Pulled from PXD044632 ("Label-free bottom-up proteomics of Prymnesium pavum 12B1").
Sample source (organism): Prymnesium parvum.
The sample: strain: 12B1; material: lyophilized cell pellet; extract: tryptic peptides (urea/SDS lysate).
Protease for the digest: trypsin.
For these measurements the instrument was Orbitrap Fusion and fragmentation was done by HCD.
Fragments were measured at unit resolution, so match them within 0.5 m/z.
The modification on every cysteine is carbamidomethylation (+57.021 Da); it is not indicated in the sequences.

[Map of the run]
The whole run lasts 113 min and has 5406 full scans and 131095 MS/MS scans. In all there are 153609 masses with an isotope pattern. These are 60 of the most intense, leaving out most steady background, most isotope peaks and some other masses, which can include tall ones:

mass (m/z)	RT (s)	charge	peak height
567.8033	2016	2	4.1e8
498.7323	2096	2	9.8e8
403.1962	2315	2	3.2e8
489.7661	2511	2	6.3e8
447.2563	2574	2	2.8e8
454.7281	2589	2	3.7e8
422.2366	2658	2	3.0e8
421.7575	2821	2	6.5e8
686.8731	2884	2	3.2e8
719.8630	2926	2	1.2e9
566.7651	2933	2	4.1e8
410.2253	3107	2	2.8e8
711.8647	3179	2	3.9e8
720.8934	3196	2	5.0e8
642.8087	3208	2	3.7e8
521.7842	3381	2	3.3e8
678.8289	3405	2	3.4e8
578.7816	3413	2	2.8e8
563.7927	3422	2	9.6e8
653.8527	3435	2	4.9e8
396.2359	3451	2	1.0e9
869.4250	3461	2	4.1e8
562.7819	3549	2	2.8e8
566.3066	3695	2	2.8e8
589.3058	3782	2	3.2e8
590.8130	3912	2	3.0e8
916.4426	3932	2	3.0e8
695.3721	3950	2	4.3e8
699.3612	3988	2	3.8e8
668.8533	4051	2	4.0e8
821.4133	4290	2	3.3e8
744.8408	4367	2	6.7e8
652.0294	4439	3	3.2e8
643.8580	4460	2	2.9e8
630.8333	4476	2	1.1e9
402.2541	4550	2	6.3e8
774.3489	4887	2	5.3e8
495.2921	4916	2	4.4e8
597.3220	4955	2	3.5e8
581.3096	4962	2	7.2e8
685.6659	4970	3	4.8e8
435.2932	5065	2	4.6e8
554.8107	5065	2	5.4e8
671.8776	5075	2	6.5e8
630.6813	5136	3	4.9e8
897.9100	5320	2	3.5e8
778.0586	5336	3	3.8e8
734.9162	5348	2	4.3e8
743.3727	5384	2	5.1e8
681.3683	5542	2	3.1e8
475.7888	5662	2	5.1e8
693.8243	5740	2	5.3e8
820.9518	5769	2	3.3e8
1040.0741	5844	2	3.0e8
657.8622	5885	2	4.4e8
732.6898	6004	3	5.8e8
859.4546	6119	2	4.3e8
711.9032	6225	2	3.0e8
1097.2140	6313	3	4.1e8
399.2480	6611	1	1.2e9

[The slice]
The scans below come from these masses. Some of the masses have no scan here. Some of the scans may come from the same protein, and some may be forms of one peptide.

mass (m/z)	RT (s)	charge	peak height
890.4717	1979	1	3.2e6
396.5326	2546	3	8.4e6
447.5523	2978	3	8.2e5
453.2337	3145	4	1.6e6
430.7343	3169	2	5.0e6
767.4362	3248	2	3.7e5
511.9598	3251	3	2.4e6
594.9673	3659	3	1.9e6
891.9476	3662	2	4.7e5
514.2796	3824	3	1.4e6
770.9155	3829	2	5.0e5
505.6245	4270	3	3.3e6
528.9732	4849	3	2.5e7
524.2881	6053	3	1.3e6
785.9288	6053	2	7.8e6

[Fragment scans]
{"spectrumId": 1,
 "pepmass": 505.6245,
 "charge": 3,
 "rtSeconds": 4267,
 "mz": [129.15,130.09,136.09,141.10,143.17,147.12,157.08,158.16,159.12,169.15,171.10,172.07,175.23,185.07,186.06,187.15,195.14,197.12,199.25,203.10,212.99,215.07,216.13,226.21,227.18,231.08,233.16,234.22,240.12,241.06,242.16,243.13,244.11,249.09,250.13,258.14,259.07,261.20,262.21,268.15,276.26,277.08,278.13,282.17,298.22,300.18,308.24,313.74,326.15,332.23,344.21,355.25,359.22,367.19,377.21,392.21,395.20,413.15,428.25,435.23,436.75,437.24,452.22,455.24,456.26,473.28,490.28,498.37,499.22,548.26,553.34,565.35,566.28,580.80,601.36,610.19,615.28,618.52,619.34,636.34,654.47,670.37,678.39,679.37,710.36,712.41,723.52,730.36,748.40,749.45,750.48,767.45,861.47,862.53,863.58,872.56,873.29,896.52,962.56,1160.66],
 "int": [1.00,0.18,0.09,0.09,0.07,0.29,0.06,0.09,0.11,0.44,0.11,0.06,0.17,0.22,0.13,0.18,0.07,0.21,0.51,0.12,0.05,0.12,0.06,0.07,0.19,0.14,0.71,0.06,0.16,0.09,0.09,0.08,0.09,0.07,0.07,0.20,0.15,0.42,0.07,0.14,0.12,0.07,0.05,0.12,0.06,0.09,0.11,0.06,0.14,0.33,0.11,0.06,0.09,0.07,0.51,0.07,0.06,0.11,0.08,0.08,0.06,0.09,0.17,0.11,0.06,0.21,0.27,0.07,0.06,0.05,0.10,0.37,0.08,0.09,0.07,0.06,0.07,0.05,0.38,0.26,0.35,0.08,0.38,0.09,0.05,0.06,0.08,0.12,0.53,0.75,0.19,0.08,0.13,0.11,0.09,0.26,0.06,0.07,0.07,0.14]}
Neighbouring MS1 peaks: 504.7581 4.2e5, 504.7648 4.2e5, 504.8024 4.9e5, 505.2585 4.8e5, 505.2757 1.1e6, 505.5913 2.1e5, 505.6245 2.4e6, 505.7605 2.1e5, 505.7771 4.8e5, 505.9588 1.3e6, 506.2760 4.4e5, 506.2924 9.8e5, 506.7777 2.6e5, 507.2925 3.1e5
Likeliest peptide: LLKPTTLEEITEK (confident, 99%)
Protein: cGMP-dependent protein kinase (AB1Y20_006698, A0AB34J133)
Fragment matches: 147.12 y1; 276.26 y2; 377.21 y3; 490.28 y4; 619.34 y5; 748.40 y6; 861.47 y7; 962.56 y8; 1160.66 y10; 580.80 y10^2; 227.18 b2; 355.25 b3; 452.22 b4; 553.34 b5; 654.47 b6; 767.45 b7; 896.52 b8; 129.15 y1-H2O; 258.14 y2-H2O; 359.22 y3-H2O; 601.36 y5-H2O; 730.36 y6-H2O; 435.23 b4-NH3; 749.45 b7-H2O; 199.25 a2; 750.48 b7-H2O iso1

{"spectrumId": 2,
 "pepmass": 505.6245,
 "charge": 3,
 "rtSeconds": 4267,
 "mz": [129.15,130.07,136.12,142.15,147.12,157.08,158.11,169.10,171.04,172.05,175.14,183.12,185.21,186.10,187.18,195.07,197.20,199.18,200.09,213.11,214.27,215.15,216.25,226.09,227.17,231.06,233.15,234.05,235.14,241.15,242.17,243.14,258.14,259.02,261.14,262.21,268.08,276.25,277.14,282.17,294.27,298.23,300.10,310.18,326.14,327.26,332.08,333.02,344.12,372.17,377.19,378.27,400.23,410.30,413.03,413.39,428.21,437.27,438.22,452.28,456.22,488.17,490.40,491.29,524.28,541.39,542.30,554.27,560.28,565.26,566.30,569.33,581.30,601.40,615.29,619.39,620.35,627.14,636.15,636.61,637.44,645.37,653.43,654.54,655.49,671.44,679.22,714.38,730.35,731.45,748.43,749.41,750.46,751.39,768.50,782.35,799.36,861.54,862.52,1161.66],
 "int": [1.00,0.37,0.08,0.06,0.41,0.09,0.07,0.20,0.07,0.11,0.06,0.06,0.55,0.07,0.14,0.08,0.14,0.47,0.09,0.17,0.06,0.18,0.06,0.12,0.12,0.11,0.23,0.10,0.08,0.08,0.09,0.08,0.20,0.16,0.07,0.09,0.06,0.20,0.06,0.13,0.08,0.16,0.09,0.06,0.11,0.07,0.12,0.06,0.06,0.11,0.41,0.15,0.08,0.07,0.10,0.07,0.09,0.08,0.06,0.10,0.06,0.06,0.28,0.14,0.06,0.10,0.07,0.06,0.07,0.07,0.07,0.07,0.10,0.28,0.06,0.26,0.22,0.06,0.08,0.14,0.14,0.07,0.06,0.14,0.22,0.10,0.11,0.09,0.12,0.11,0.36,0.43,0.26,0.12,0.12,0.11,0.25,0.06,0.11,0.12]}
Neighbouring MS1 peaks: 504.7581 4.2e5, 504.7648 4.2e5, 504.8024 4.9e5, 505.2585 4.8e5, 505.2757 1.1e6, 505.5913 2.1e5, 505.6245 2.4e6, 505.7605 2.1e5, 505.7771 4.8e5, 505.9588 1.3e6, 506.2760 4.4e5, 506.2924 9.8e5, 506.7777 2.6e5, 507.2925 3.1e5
The same precursor as scan 1 and at about the same time. Shared peaks include that scan's b6, y1, y2, y3, y4, y5, y6 and y7.
Likeliest peptide: LLKPTTLEEITEK (confident, 99%)
Protein: cGMP-dependent protein kinase (AB1Y20_006698, A0AB34J133)
Fragment matches: 147.12 y1; 276.25 y2; 377.19 y3; 490.40 y4; 619.39 y5; 310.18 y5^2; 748.43 y6; 861.54 y7; 452.28 b4; 654.54 b6; 129.15 y1-H2O; 258.14 y2-H2O; 601.40 y5-H2O; 199.18 a2; 378.27 y3 iso1

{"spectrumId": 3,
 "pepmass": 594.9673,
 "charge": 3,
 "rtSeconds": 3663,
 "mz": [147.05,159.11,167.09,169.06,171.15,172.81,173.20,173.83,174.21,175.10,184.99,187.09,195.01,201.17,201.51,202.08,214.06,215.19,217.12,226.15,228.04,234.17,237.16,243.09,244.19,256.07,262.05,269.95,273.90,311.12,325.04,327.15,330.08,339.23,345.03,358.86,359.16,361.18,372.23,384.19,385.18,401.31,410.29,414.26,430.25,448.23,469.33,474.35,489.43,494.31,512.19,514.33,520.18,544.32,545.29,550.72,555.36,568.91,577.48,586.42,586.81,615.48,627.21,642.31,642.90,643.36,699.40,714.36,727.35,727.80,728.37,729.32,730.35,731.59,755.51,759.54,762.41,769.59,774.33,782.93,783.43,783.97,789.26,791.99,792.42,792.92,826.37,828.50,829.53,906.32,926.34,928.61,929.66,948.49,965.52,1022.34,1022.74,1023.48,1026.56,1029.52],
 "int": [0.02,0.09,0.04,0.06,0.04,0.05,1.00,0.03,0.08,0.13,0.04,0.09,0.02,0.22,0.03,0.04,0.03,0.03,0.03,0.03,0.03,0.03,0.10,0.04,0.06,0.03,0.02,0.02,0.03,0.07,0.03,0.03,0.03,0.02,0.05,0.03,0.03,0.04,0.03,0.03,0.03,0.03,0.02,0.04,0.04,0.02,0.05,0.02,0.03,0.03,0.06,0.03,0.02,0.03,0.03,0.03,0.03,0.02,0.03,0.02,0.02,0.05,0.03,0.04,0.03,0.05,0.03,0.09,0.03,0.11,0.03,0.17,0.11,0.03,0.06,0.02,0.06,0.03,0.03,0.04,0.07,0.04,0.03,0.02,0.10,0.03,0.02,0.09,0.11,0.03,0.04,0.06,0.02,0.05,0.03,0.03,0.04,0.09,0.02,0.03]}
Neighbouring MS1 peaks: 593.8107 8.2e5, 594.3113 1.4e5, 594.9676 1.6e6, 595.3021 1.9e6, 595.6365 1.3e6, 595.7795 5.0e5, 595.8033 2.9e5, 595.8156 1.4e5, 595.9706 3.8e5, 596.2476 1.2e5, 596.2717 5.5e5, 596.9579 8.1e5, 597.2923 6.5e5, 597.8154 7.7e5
Likeliest peptide: SIEGSSSLGHVSPALADR (confident, 99%)
Protein: cGMP-dependent protein kinase (AB1Y20_006698, A0AB34J133)
Fragment matches: 175.10 y1; 361.18 y3; 545.29 y5; 642.31 y6; 729.32 y7; 828.50 y8; 965.52 y9; 727.80 y15^2; 201.17 b2; 173.20 a2

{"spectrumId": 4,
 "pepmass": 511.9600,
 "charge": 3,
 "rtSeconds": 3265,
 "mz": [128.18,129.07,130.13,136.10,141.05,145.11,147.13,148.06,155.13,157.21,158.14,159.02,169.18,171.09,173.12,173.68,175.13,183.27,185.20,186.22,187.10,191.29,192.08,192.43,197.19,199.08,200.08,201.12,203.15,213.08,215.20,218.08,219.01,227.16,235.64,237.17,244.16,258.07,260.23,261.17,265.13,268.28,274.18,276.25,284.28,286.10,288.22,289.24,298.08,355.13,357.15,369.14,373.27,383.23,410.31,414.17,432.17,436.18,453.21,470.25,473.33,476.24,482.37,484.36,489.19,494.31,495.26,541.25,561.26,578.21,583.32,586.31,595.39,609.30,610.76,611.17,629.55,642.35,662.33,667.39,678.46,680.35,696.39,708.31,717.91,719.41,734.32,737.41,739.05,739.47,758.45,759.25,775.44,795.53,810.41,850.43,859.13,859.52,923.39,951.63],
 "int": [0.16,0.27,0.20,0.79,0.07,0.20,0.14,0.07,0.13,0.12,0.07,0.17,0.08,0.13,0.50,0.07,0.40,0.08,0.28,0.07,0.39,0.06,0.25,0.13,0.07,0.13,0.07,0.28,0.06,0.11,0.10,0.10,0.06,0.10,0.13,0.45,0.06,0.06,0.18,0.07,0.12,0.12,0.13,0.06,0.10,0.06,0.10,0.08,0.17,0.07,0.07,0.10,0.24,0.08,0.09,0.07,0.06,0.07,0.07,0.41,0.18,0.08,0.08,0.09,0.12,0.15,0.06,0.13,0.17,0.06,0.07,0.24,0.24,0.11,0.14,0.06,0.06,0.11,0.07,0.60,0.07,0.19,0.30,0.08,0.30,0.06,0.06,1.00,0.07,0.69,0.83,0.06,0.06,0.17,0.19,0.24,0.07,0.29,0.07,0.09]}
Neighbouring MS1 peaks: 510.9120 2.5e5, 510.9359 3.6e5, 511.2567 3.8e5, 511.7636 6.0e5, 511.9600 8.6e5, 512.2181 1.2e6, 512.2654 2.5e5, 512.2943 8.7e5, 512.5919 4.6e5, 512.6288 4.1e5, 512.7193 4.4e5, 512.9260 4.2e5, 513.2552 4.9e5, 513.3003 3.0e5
Likeliest peptide: VTLIRPDPTAPPTR (confident, 99%)
Protein: Mannosyltransferase (AB1Y20_017090, A0AB34I9Z0)
Fragment matches: 175.13 y1; 276.25 y2; 373.27 y3; 187.10 y3^2; 470.25 y4; 235.64 y4^2; 541.25 y5; 642.35 y6; 739.47 y7; 951.63 y9; 476.24 y9^2; 610.76 y11^2; 667.39 y12^2; 717.91 y13^2; 201.12 b2; 583.32 b5; 795.53 b7; 453.21 y4-NH3; 173.12 a2; 680.35 b6 or b13^2

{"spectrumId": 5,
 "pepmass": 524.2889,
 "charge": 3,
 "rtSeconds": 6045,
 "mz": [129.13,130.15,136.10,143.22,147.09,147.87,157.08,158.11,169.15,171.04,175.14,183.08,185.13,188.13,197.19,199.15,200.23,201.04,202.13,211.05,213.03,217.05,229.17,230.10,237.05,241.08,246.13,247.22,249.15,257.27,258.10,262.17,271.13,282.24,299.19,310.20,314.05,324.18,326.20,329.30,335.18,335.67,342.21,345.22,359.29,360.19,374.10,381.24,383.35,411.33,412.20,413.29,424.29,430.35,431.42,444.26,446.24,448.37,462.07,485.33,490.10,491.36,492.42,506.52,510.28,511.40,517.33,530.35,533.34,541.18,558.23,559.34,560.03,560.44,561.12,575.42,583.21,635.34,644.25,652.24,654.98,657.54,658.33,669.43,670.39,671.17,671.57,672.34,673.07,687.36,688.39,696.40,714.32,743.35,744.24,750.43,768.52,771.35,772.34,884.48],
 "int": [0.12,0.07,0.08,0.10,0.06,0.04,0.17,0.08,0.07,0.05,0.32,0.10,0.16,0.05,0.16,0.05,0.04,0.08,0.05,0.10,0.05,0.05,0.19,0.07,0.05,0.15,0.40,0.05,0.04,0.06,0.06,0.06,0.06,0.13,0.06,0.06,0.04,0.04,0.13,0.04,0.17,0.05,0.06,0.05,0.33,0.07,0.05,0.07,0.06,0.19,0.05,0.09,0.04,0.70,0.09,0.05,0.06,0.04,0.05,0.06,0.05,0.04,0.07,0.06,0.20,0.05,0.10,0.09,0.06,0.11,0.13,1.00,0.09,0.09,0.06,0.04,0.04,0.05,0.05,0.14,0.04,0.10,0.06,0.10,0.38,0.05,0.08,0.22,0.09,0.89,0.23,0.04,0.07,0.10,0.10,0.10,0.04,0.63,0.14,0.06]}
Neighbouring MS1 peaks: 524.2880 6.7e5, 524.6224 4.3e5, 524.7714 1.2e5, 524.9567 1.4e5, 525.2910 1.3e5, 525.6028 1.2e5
Likeliest peptide: VPIAEFGGIQEALAR (confident, 99%)
Protein: Acyl-coenzyme A dehydrogenase (AB1Y20_016890, A0AB34I9C9)
Fragment matches: 175.14 y1; 246.13 y2; 359.29 y3; 430.35 y4; 559.34 y5; 687.36 y6; 197.19 b2; 310.20 b3; 381.24 b4; 510.28 b5; 714.32 b7; 771.35 b8; 884.48 b9; 157.08 y1-H2O; 229.17 y2-NH3; 342.21 y3-NH3; 413.29 y4-NH3; 669.43 y6-H2O; 670.39 y6-NH3; 696.40 b7-H2O; 169.15 a2; 282.24 a3; 360.19 y3 iso1; 431.42 y4 iso1; 511.40 b5 iso1; 688.39 y6 iso1; 772.34 b8 iso1

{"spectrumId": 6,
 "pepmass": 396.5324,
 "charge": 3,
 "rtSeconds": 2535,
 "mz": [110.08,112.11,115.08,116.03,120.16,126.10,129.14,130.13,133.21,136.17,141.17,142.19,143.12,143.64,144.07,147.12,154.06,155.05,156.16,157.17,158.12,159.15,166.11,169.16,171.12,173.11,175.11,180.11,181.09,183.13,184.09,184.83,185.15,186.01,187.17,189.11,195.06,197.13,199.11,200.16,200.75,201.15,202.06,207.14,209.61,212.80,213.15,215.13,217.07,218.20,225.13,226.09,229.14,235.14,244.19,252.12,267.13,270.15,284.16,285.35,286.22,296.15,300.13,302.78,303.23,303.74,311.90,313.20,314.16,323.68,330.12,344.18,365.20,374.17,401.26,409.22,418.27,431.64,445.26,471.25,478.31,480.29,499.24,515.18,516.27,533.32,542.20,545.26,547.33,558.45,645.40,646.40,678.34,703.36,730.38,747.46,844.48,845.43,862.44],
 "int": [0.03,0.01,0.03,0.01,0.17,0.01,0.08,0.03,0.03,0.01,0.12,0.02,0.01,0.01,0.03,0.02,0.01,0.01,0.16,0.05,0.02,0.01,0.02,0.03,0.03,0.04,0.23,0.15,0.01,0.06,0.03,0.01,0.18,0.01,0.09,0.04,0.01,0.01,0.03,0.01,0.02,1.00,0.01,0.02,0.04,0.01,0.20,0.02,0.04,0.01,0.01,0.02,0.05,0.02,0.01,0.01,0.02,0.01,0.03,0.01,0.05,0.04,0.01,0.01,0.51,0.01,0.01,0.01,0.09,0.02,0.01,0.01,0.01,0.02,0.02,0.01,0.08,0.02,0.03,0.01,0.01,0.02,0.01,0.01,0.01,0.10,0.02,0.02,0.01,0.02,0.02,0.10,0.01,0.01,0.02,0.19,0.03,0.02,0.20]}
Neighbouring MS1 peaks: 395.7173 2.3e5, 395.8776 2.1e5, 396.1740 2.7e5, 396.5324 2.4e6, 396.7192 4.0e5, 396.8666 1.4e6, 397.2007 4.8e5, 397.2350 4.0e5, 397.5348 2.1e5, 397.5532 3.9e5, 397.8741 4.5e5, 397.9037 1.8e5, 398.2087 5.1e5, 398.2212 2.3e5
Likeliest peptide: RRGEGEEAGAR (likely, 70%); else something else (unlikely, 30%)
Protein: Protein-tyrosine sulfotransferase (AB1Y20_022416, A0AB34JIX2), if the peptide is right
Fragment matches: 175.11 y1; 303.23 y3; 286.22 y3-NH3; 129.14 a1

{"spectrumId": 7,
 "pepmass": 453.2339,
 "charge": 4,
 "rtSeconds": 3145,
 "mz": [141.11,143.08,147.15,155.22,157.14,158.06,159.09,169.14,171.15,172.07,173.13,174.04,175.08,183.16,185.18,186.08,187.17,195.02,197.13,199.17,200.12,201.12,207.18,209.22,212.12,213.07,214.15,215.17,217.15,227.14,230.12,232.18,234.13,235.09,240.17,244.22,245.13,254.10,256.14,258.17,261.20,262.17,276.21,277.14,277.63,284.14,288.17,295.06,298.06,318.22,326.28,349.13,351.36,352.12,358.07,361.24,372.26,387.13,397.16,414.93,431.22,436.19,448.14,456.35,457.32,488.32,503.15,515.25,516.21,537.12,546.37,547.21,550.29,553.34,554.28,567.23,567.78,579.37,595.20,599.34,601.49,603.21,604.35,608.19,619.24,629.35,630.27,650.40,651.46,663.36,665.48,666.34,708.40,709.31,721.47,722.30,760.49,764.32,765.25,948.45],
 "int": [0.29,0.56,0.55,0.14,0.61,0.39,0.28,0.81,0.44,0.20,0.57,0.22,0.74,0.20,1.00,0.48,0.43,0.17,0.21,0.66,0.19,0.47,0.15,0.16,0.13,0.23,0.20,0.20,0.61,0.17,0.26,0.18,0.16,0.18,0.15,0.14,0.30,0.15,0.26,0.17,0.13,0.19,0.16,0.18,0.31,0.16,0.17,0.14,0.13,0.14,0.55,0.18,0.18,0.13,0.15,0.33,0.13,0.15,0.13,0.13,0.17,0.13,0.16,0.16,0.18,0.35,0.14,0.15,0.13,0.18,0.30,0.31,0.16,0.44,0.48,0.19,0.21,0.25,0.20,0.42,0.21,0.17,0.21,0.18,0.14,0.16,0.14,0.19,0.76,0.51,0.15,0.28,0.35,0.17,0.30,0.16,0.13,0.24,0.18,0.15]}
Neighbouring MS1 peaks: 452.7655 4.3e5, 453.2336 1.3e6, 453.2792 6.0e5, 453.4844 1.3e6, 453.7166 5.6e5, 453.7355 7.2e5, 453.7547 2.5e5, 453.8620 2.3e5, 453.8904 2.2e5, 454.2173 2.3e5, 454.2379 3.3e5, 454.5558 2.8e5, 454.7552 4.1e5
Likeliest peptide: no confident match

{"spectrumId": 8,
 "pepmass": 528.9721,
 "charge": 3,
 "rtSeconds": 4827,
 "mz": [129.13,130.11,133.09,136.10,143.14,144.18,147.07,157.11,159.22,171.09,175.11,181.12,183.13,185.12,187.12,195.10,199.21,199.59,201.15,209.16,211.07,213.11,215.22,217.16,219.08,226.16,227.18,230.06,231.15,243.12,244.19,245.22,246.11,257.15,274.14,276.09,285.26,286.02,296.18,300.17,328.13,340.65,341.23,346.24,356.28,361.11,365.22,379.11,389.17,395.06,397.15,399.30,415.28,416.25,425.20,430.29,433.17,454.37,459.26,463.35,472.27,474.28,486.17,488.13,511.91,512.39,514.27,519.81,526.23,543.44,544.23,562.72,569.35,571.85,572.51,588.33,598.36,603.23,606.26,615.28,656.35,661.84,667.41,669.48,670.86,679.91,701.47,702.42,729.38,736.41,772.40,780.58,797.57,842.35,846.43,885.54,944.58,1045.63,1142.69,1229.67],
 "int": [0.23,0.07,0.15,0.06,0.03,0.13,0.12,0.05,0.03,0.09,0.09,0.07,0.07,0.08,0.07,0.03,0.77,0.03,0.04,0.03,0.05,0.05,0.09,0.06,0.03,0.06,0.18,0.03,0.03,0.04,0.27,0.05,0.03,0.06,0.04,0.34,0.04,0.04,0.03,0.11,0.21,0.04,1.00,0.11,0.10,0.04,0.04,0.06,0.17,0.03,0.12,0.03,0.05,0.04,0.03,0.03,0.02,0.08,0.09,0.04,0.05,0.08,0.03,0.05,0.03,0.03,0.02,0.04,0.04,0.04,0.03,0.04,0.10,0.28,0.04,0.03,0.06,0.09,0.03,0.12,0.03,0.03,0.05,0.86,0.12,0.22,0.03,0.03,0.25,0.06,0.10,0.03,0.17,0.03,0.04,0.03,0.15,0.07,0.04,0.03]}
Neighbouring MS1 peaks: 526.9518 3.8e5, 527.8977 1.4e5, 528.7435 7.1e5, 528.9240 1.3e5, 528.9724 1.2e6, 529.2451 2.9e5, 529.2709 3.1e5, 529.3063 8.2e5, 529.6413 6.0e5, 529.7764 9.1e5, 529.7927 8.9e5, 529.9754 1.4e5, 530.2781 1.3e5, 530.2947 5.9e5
Likeliest peptide: LIESPTFKPLLGNR (confident, 99%)
Protein: Trafficking protein particle complex subunit 11 (AB1Y20_005361, A0AB34J428)
Fragment matches: 175.11 y1; 346.24 y3; 669.48 y6; 797.57 y7; 399.30 y7^2; 944.58 y8; 1045.63 y9; 1142.69 y10; 571.85 y10^2; 1229.67 y11; 615.28 y11^2; 679.91 y12^2; 227.18 b2; 356.28 b3; 157.11 y1-H2O; 199.21 a2; 328.13 y3-H2O or a3

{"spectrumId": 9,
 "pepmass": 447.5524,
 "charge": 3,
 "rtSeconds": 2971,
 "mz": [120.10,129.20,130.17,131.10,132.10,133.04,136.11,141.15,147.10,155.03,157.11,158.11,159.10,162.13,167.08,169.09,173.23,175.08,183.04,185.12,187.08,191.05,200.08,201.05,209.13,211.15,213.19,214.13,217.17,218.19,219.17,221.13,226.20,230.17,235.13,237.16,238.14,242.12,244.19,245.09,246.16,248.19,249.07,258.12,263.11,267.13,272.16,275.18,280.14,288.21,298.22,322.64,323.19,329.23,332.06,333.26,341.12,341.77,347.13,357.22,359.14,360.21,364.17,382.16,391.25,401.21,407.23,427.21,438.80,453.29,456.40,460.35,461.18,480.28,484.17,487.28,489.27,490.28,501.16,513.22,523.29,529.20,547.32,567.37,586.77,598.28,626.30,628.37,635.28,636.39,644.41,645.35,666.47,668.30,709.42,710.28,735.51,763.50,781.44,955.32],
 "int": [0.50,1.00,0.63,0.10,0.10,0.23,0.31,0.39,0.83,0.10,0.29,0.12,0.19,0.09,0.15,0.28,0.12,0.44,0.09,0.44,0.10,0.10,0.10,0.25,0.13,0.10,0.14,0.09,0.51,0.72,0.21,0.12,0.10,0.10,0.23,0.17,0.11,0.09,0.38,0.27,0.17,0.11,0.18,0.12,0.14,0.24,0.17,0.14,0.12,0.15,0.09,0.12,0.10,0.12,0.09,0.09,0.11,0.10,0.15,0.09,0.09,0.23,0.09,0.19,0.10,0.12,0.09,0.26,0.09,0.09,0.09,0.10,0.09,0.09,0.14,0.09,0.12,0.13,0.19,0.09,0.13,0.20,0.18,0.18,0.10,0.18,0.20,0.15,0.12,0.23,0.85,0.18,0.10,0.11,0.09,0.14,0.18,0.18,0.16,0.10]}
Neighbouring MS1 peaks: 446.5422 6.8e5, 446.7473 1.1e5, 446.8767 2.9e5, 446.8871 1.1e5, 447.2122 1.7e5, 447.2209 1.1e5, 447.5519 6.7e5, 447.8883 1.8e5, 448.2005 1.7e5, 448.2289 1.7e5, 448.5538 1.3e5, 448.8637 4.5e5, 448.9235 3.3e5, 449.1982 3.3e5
Likeliest peptide: APFDEHPSLEAK (confident, 99%)
Protein: Selenoprotein O (AB1Y20_000382, A0AB34KAA7)
Fragment matches: 147.10 y1; 218.19 y2; 347.13 y3; 460.35 y4; 547.32 y5; 644.41 y6; 781.44 y7; 391.25 y7^2; 513.22 y9^2; 586.77 y10^2; 635.28 y11^2; 169.09 b2; 129.20 y1-H2O; 141.15 a2; 288.21 a3; 120.10 F immonium; 645.35 y6 iso1

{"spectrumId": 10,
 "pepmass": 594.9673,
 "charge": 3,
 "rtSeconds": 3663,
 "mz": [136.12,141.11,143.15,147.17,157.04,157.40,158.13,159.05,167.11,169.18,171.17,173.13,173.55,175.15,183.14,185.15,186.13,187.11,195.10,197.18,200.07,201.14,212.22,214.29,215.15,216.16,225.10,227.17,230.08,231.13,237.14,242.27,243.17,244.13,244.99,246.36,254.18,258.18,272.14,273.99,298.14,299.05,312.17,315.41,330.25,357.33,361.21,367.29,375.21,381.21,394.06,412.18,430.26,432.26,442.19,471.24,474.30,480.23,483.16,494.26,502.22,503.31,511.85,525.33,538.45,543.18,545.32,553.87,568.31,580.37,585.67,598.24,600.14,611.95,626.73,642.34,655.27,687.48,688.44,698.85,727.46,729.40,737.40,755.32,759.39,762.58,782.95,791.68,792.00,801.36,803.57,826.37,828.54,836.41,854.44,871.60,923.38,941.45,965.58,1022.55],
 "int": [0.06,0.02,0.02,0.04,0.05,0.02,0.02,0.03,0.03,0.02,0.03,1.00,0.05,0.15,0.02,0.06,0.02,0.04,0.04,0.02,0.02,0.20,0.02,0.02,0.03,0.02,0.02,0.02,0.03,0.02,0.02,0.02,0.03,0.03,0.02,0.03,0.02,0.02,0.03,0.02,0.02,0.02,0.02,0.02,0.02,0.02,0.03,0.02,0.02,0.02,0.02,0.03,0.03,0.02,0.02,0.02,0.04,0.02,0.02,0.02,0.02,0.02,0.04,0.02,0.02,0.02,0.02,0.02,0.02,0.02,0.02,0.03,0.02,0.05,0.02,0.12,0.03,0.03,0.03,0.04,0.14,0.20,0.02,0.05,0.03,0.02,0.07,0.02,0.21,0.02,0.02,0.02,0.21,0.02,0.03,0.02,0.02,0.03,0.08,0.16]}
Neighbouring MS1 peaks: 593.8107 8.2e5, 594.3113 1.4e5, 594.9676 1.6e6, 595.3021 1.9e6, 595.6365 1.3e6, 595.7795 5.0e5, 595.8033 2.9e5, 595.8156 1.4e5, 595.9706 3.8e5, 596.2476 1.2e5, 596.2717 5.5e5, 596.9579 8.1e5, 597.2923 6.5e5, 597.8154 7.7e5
The same precursor as scan 3 and at about the same time. Recurring here: that scan's b2, y1, y3, y6, y7, y8, y9 and y15^2.
Likeliest peptide: SIEGSSSLGHVSPALADR (confident, 99%)
Protein: cGMP-dependent protein kinase (AB1Y20_006698, A0AB34J133)
Fragment matches: 175.15 y1; 361.21 y3; 642.34 y6; 729.40 y7; 828.54 y8; 965.58 y9; 1022.55 y10; 511.85 y10^2; 568.31 y11^2; 611.95 y12^2; 698.85 y14^2; 727.46 y15^2; 792.00 y16^2; 201.14 b2; 272.14 y2-H2O; 183.14 b2-H2O; 173.13 a2

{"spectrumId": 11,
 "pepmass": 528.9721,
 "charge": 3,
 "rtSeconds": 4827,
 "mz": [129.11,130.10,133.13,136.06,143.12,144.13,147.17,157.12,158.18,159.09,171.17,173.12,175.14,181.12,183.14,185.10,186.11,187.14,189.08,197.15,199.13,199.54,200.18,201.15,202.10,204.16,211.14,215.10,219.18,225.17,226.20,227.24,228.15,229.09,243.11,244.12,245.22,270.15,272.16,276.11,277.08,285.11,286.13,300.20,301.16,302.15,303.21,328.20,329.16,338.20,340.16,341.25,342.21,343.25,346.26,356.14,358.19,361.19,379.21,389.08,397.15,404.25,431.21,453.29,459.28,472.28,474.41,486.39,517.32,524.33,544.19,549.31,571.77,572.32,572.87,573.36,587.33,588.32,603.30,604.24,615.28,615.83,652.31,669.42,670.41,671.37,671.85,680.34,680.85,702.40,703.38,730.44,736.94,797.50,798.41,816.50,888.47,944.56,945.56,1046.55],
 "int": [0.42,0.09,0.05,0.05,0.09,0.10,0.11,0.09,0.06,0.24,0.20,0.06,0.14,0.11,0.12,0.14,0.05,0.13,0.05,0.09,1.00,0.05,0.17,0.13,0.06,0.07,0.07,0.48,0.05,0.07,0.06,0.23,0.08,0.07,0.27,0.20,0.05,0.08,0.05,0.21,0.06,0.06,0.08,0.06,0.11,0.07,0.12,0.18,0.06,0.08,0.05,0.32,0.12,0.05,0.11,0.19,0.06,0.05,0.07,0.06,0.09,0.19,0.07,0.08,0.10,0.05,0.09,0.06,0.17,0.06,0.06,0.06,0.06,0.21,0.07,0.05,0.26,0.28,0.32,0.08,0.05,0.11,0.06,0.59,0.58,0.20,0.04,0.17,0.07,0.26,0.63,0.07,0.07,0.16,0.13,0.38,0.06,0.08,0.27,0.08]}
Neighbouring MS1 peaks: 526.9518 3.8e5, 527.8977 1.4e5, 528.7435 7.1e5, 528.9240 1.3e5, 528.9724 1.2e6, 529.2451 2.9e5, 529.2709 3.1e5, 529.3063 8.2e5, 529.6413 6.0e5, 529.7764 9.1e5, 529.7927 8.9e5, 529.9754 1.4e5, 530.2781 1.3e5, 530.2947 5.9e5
The same precursor as scan 8 and at about the same time. Recurring here: that scan's b2, b3, y1, y3, y6, y7, y8 and y12^2.
Likeliest peptide: LIESPTFKPLLGNR (confident, 99%)
Protein: Trafficking protein particle complex subunit 11 (AB1Y20_005361, A0AB34J428)
Fragment matches: 175.14 y1; 346.26 y3; 459.28 y4; 572.32 y5; 669.42 y6; 797.50 y7; 944.56 y8; 615.83 y11^2; 680.34 y12^2; 227.24 b2; 356.14 b3; 157.12 y1-H2O; 272.16 y2-NH3; 338.20 b3-H2O; 199.13 a2; 328.20 a3 or y3-H2O

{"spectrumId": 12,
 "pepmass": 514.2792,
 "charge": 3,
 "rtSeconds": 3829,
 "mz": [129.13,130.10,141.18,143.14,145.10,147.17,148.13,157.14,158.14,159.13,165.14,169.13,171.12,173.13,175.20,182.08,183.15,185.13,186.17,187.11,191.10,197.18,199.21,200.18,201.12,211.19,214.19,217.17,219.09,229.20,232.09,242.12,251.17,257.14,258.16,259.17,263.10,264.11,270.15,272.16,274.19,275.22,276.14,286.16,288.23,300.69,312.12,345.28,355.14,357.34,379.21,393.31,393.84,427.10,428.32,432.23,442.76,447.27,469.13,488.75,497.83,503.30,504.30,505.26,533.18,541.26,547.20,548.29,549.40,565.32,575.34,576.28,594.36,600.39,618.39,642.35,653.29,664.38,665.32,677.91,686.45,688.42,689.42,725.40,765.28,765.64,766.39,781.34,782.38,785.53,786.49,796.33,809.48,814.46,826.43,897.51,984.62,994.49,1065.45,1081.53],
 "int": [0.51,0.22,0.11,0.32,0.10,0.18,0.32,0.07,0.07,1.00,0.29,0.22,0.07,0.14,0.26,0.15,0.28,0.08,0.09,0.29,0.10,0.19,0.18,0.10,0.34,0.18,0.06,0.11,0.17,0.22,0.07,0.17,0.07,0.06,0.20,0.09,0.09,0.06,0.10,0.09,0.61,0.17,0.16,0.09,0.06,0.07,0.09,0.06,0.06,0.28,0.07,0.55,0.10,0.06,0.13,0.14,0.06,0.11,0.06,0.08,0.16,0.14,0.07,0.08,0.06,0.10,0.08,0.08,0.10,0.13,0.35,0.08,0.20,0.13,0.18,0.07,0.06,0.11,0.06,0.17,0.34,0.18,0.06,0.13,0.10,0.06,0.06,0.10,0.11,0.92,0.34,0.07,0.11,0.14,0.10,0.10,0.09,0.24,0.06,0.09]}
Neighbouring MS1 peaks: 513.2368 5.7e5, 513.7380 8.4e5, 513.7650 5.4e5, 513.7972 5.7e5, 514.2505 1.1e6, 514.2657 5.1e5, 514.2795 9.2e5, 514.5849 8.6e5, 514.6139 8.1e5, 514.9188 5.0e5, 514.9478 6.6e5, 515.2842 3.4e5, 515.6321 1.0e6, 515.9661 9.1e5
Likeliest peptide: SVAADLGIKPEADVR (confident, 99%)
Protein: Trafficking protein particle complex subunit 11 (AB1Y20_005361, A0AB34J428)
Fragment matches: 175.20 y1; 274.19 y2; 686.45 y6; 814.46 y7; 984.62 y9; 549.40 y10^2; 642.35 y12^2; 677.91 y13^2; 187.11 b2; 258.16 b3; 428.32 b9^2; 1081.53 b11; 541.26 b11^2; 157.14 y1-H2O; 257.14 y2-NH3; 169.13 b2-H2O; 159.13 a2

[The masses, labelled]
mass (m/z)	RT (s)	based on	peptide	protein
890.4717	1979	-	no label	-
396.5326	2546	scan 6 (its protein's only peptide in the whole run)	RRGEGEEAGAR (uncertain)	Protein-tyrosine sulfotransferase (A0AB34JIX2), if the peptide is right (rests on one peptide)
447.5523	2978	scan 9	APFDEHPSLEAK	Selenoprotein O (A0AB34KAA7)
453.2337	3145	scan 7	no label	-
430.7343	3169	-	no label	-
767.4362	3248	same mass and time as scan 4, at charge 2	VTLIRPDPTAPPTR	Mannosyltransferase (A0AB34I9Z0)
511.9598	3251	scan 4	VTLIRPDPTAPPTR	Mannosyltransferase (A0AB34I9Z0)
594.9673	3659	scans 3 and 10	SIEGSSSLGHVSPALADR	cGMP-dependent protein kinase (A0AB34J133)
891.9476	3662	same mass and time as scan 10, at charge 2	SIEGSSSLGHVSPALADR	cGMP-dependent protein kinase (A0AB34J133)
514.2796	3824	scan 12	SVAADLGIKPEADVR	Trafficking protein particle complex subunit 11 (A0AB34J428)
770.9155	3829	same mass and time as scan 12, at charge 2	SVAADLGIKPEADVR	Trafficking protein particle complex subunit 11 (A0AB34J428)
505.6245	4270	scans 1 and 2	LLKPTTLEEITEK	cGMP-dependent protein kinase (A0AB34J133)
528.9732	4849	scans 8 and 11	LIESPTFKPLLGNR	Trafficking protein particle complex subunit 11 (A0AB34J428)
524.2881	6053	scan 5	VPIAEFGGIQEALAR	Acyl-coenzyme A dehydrogenase (A0AB34I9C9)
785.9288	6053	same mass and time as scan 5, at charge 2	VPIAEFGGIQEALAR	Acyl-coenzyme A dehydrogenase (A0AB34I9C9)

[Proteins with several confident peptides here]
- Scans 1, 2, 3 and 10: 2 peptides of cGMP-dependent protein kinase (AB1Y20_006698, A0AB34J133). These scans cover residues 252-269 and 586-598 of its 1218 residues.
- Scans 8, 11 and 12: 2 peptides of Trafficking protein particle complex subunit 11 (AB1Y20_005361, A0AB34J428). These scans cover residues 344-357 and 407-421 of its 1125 residues.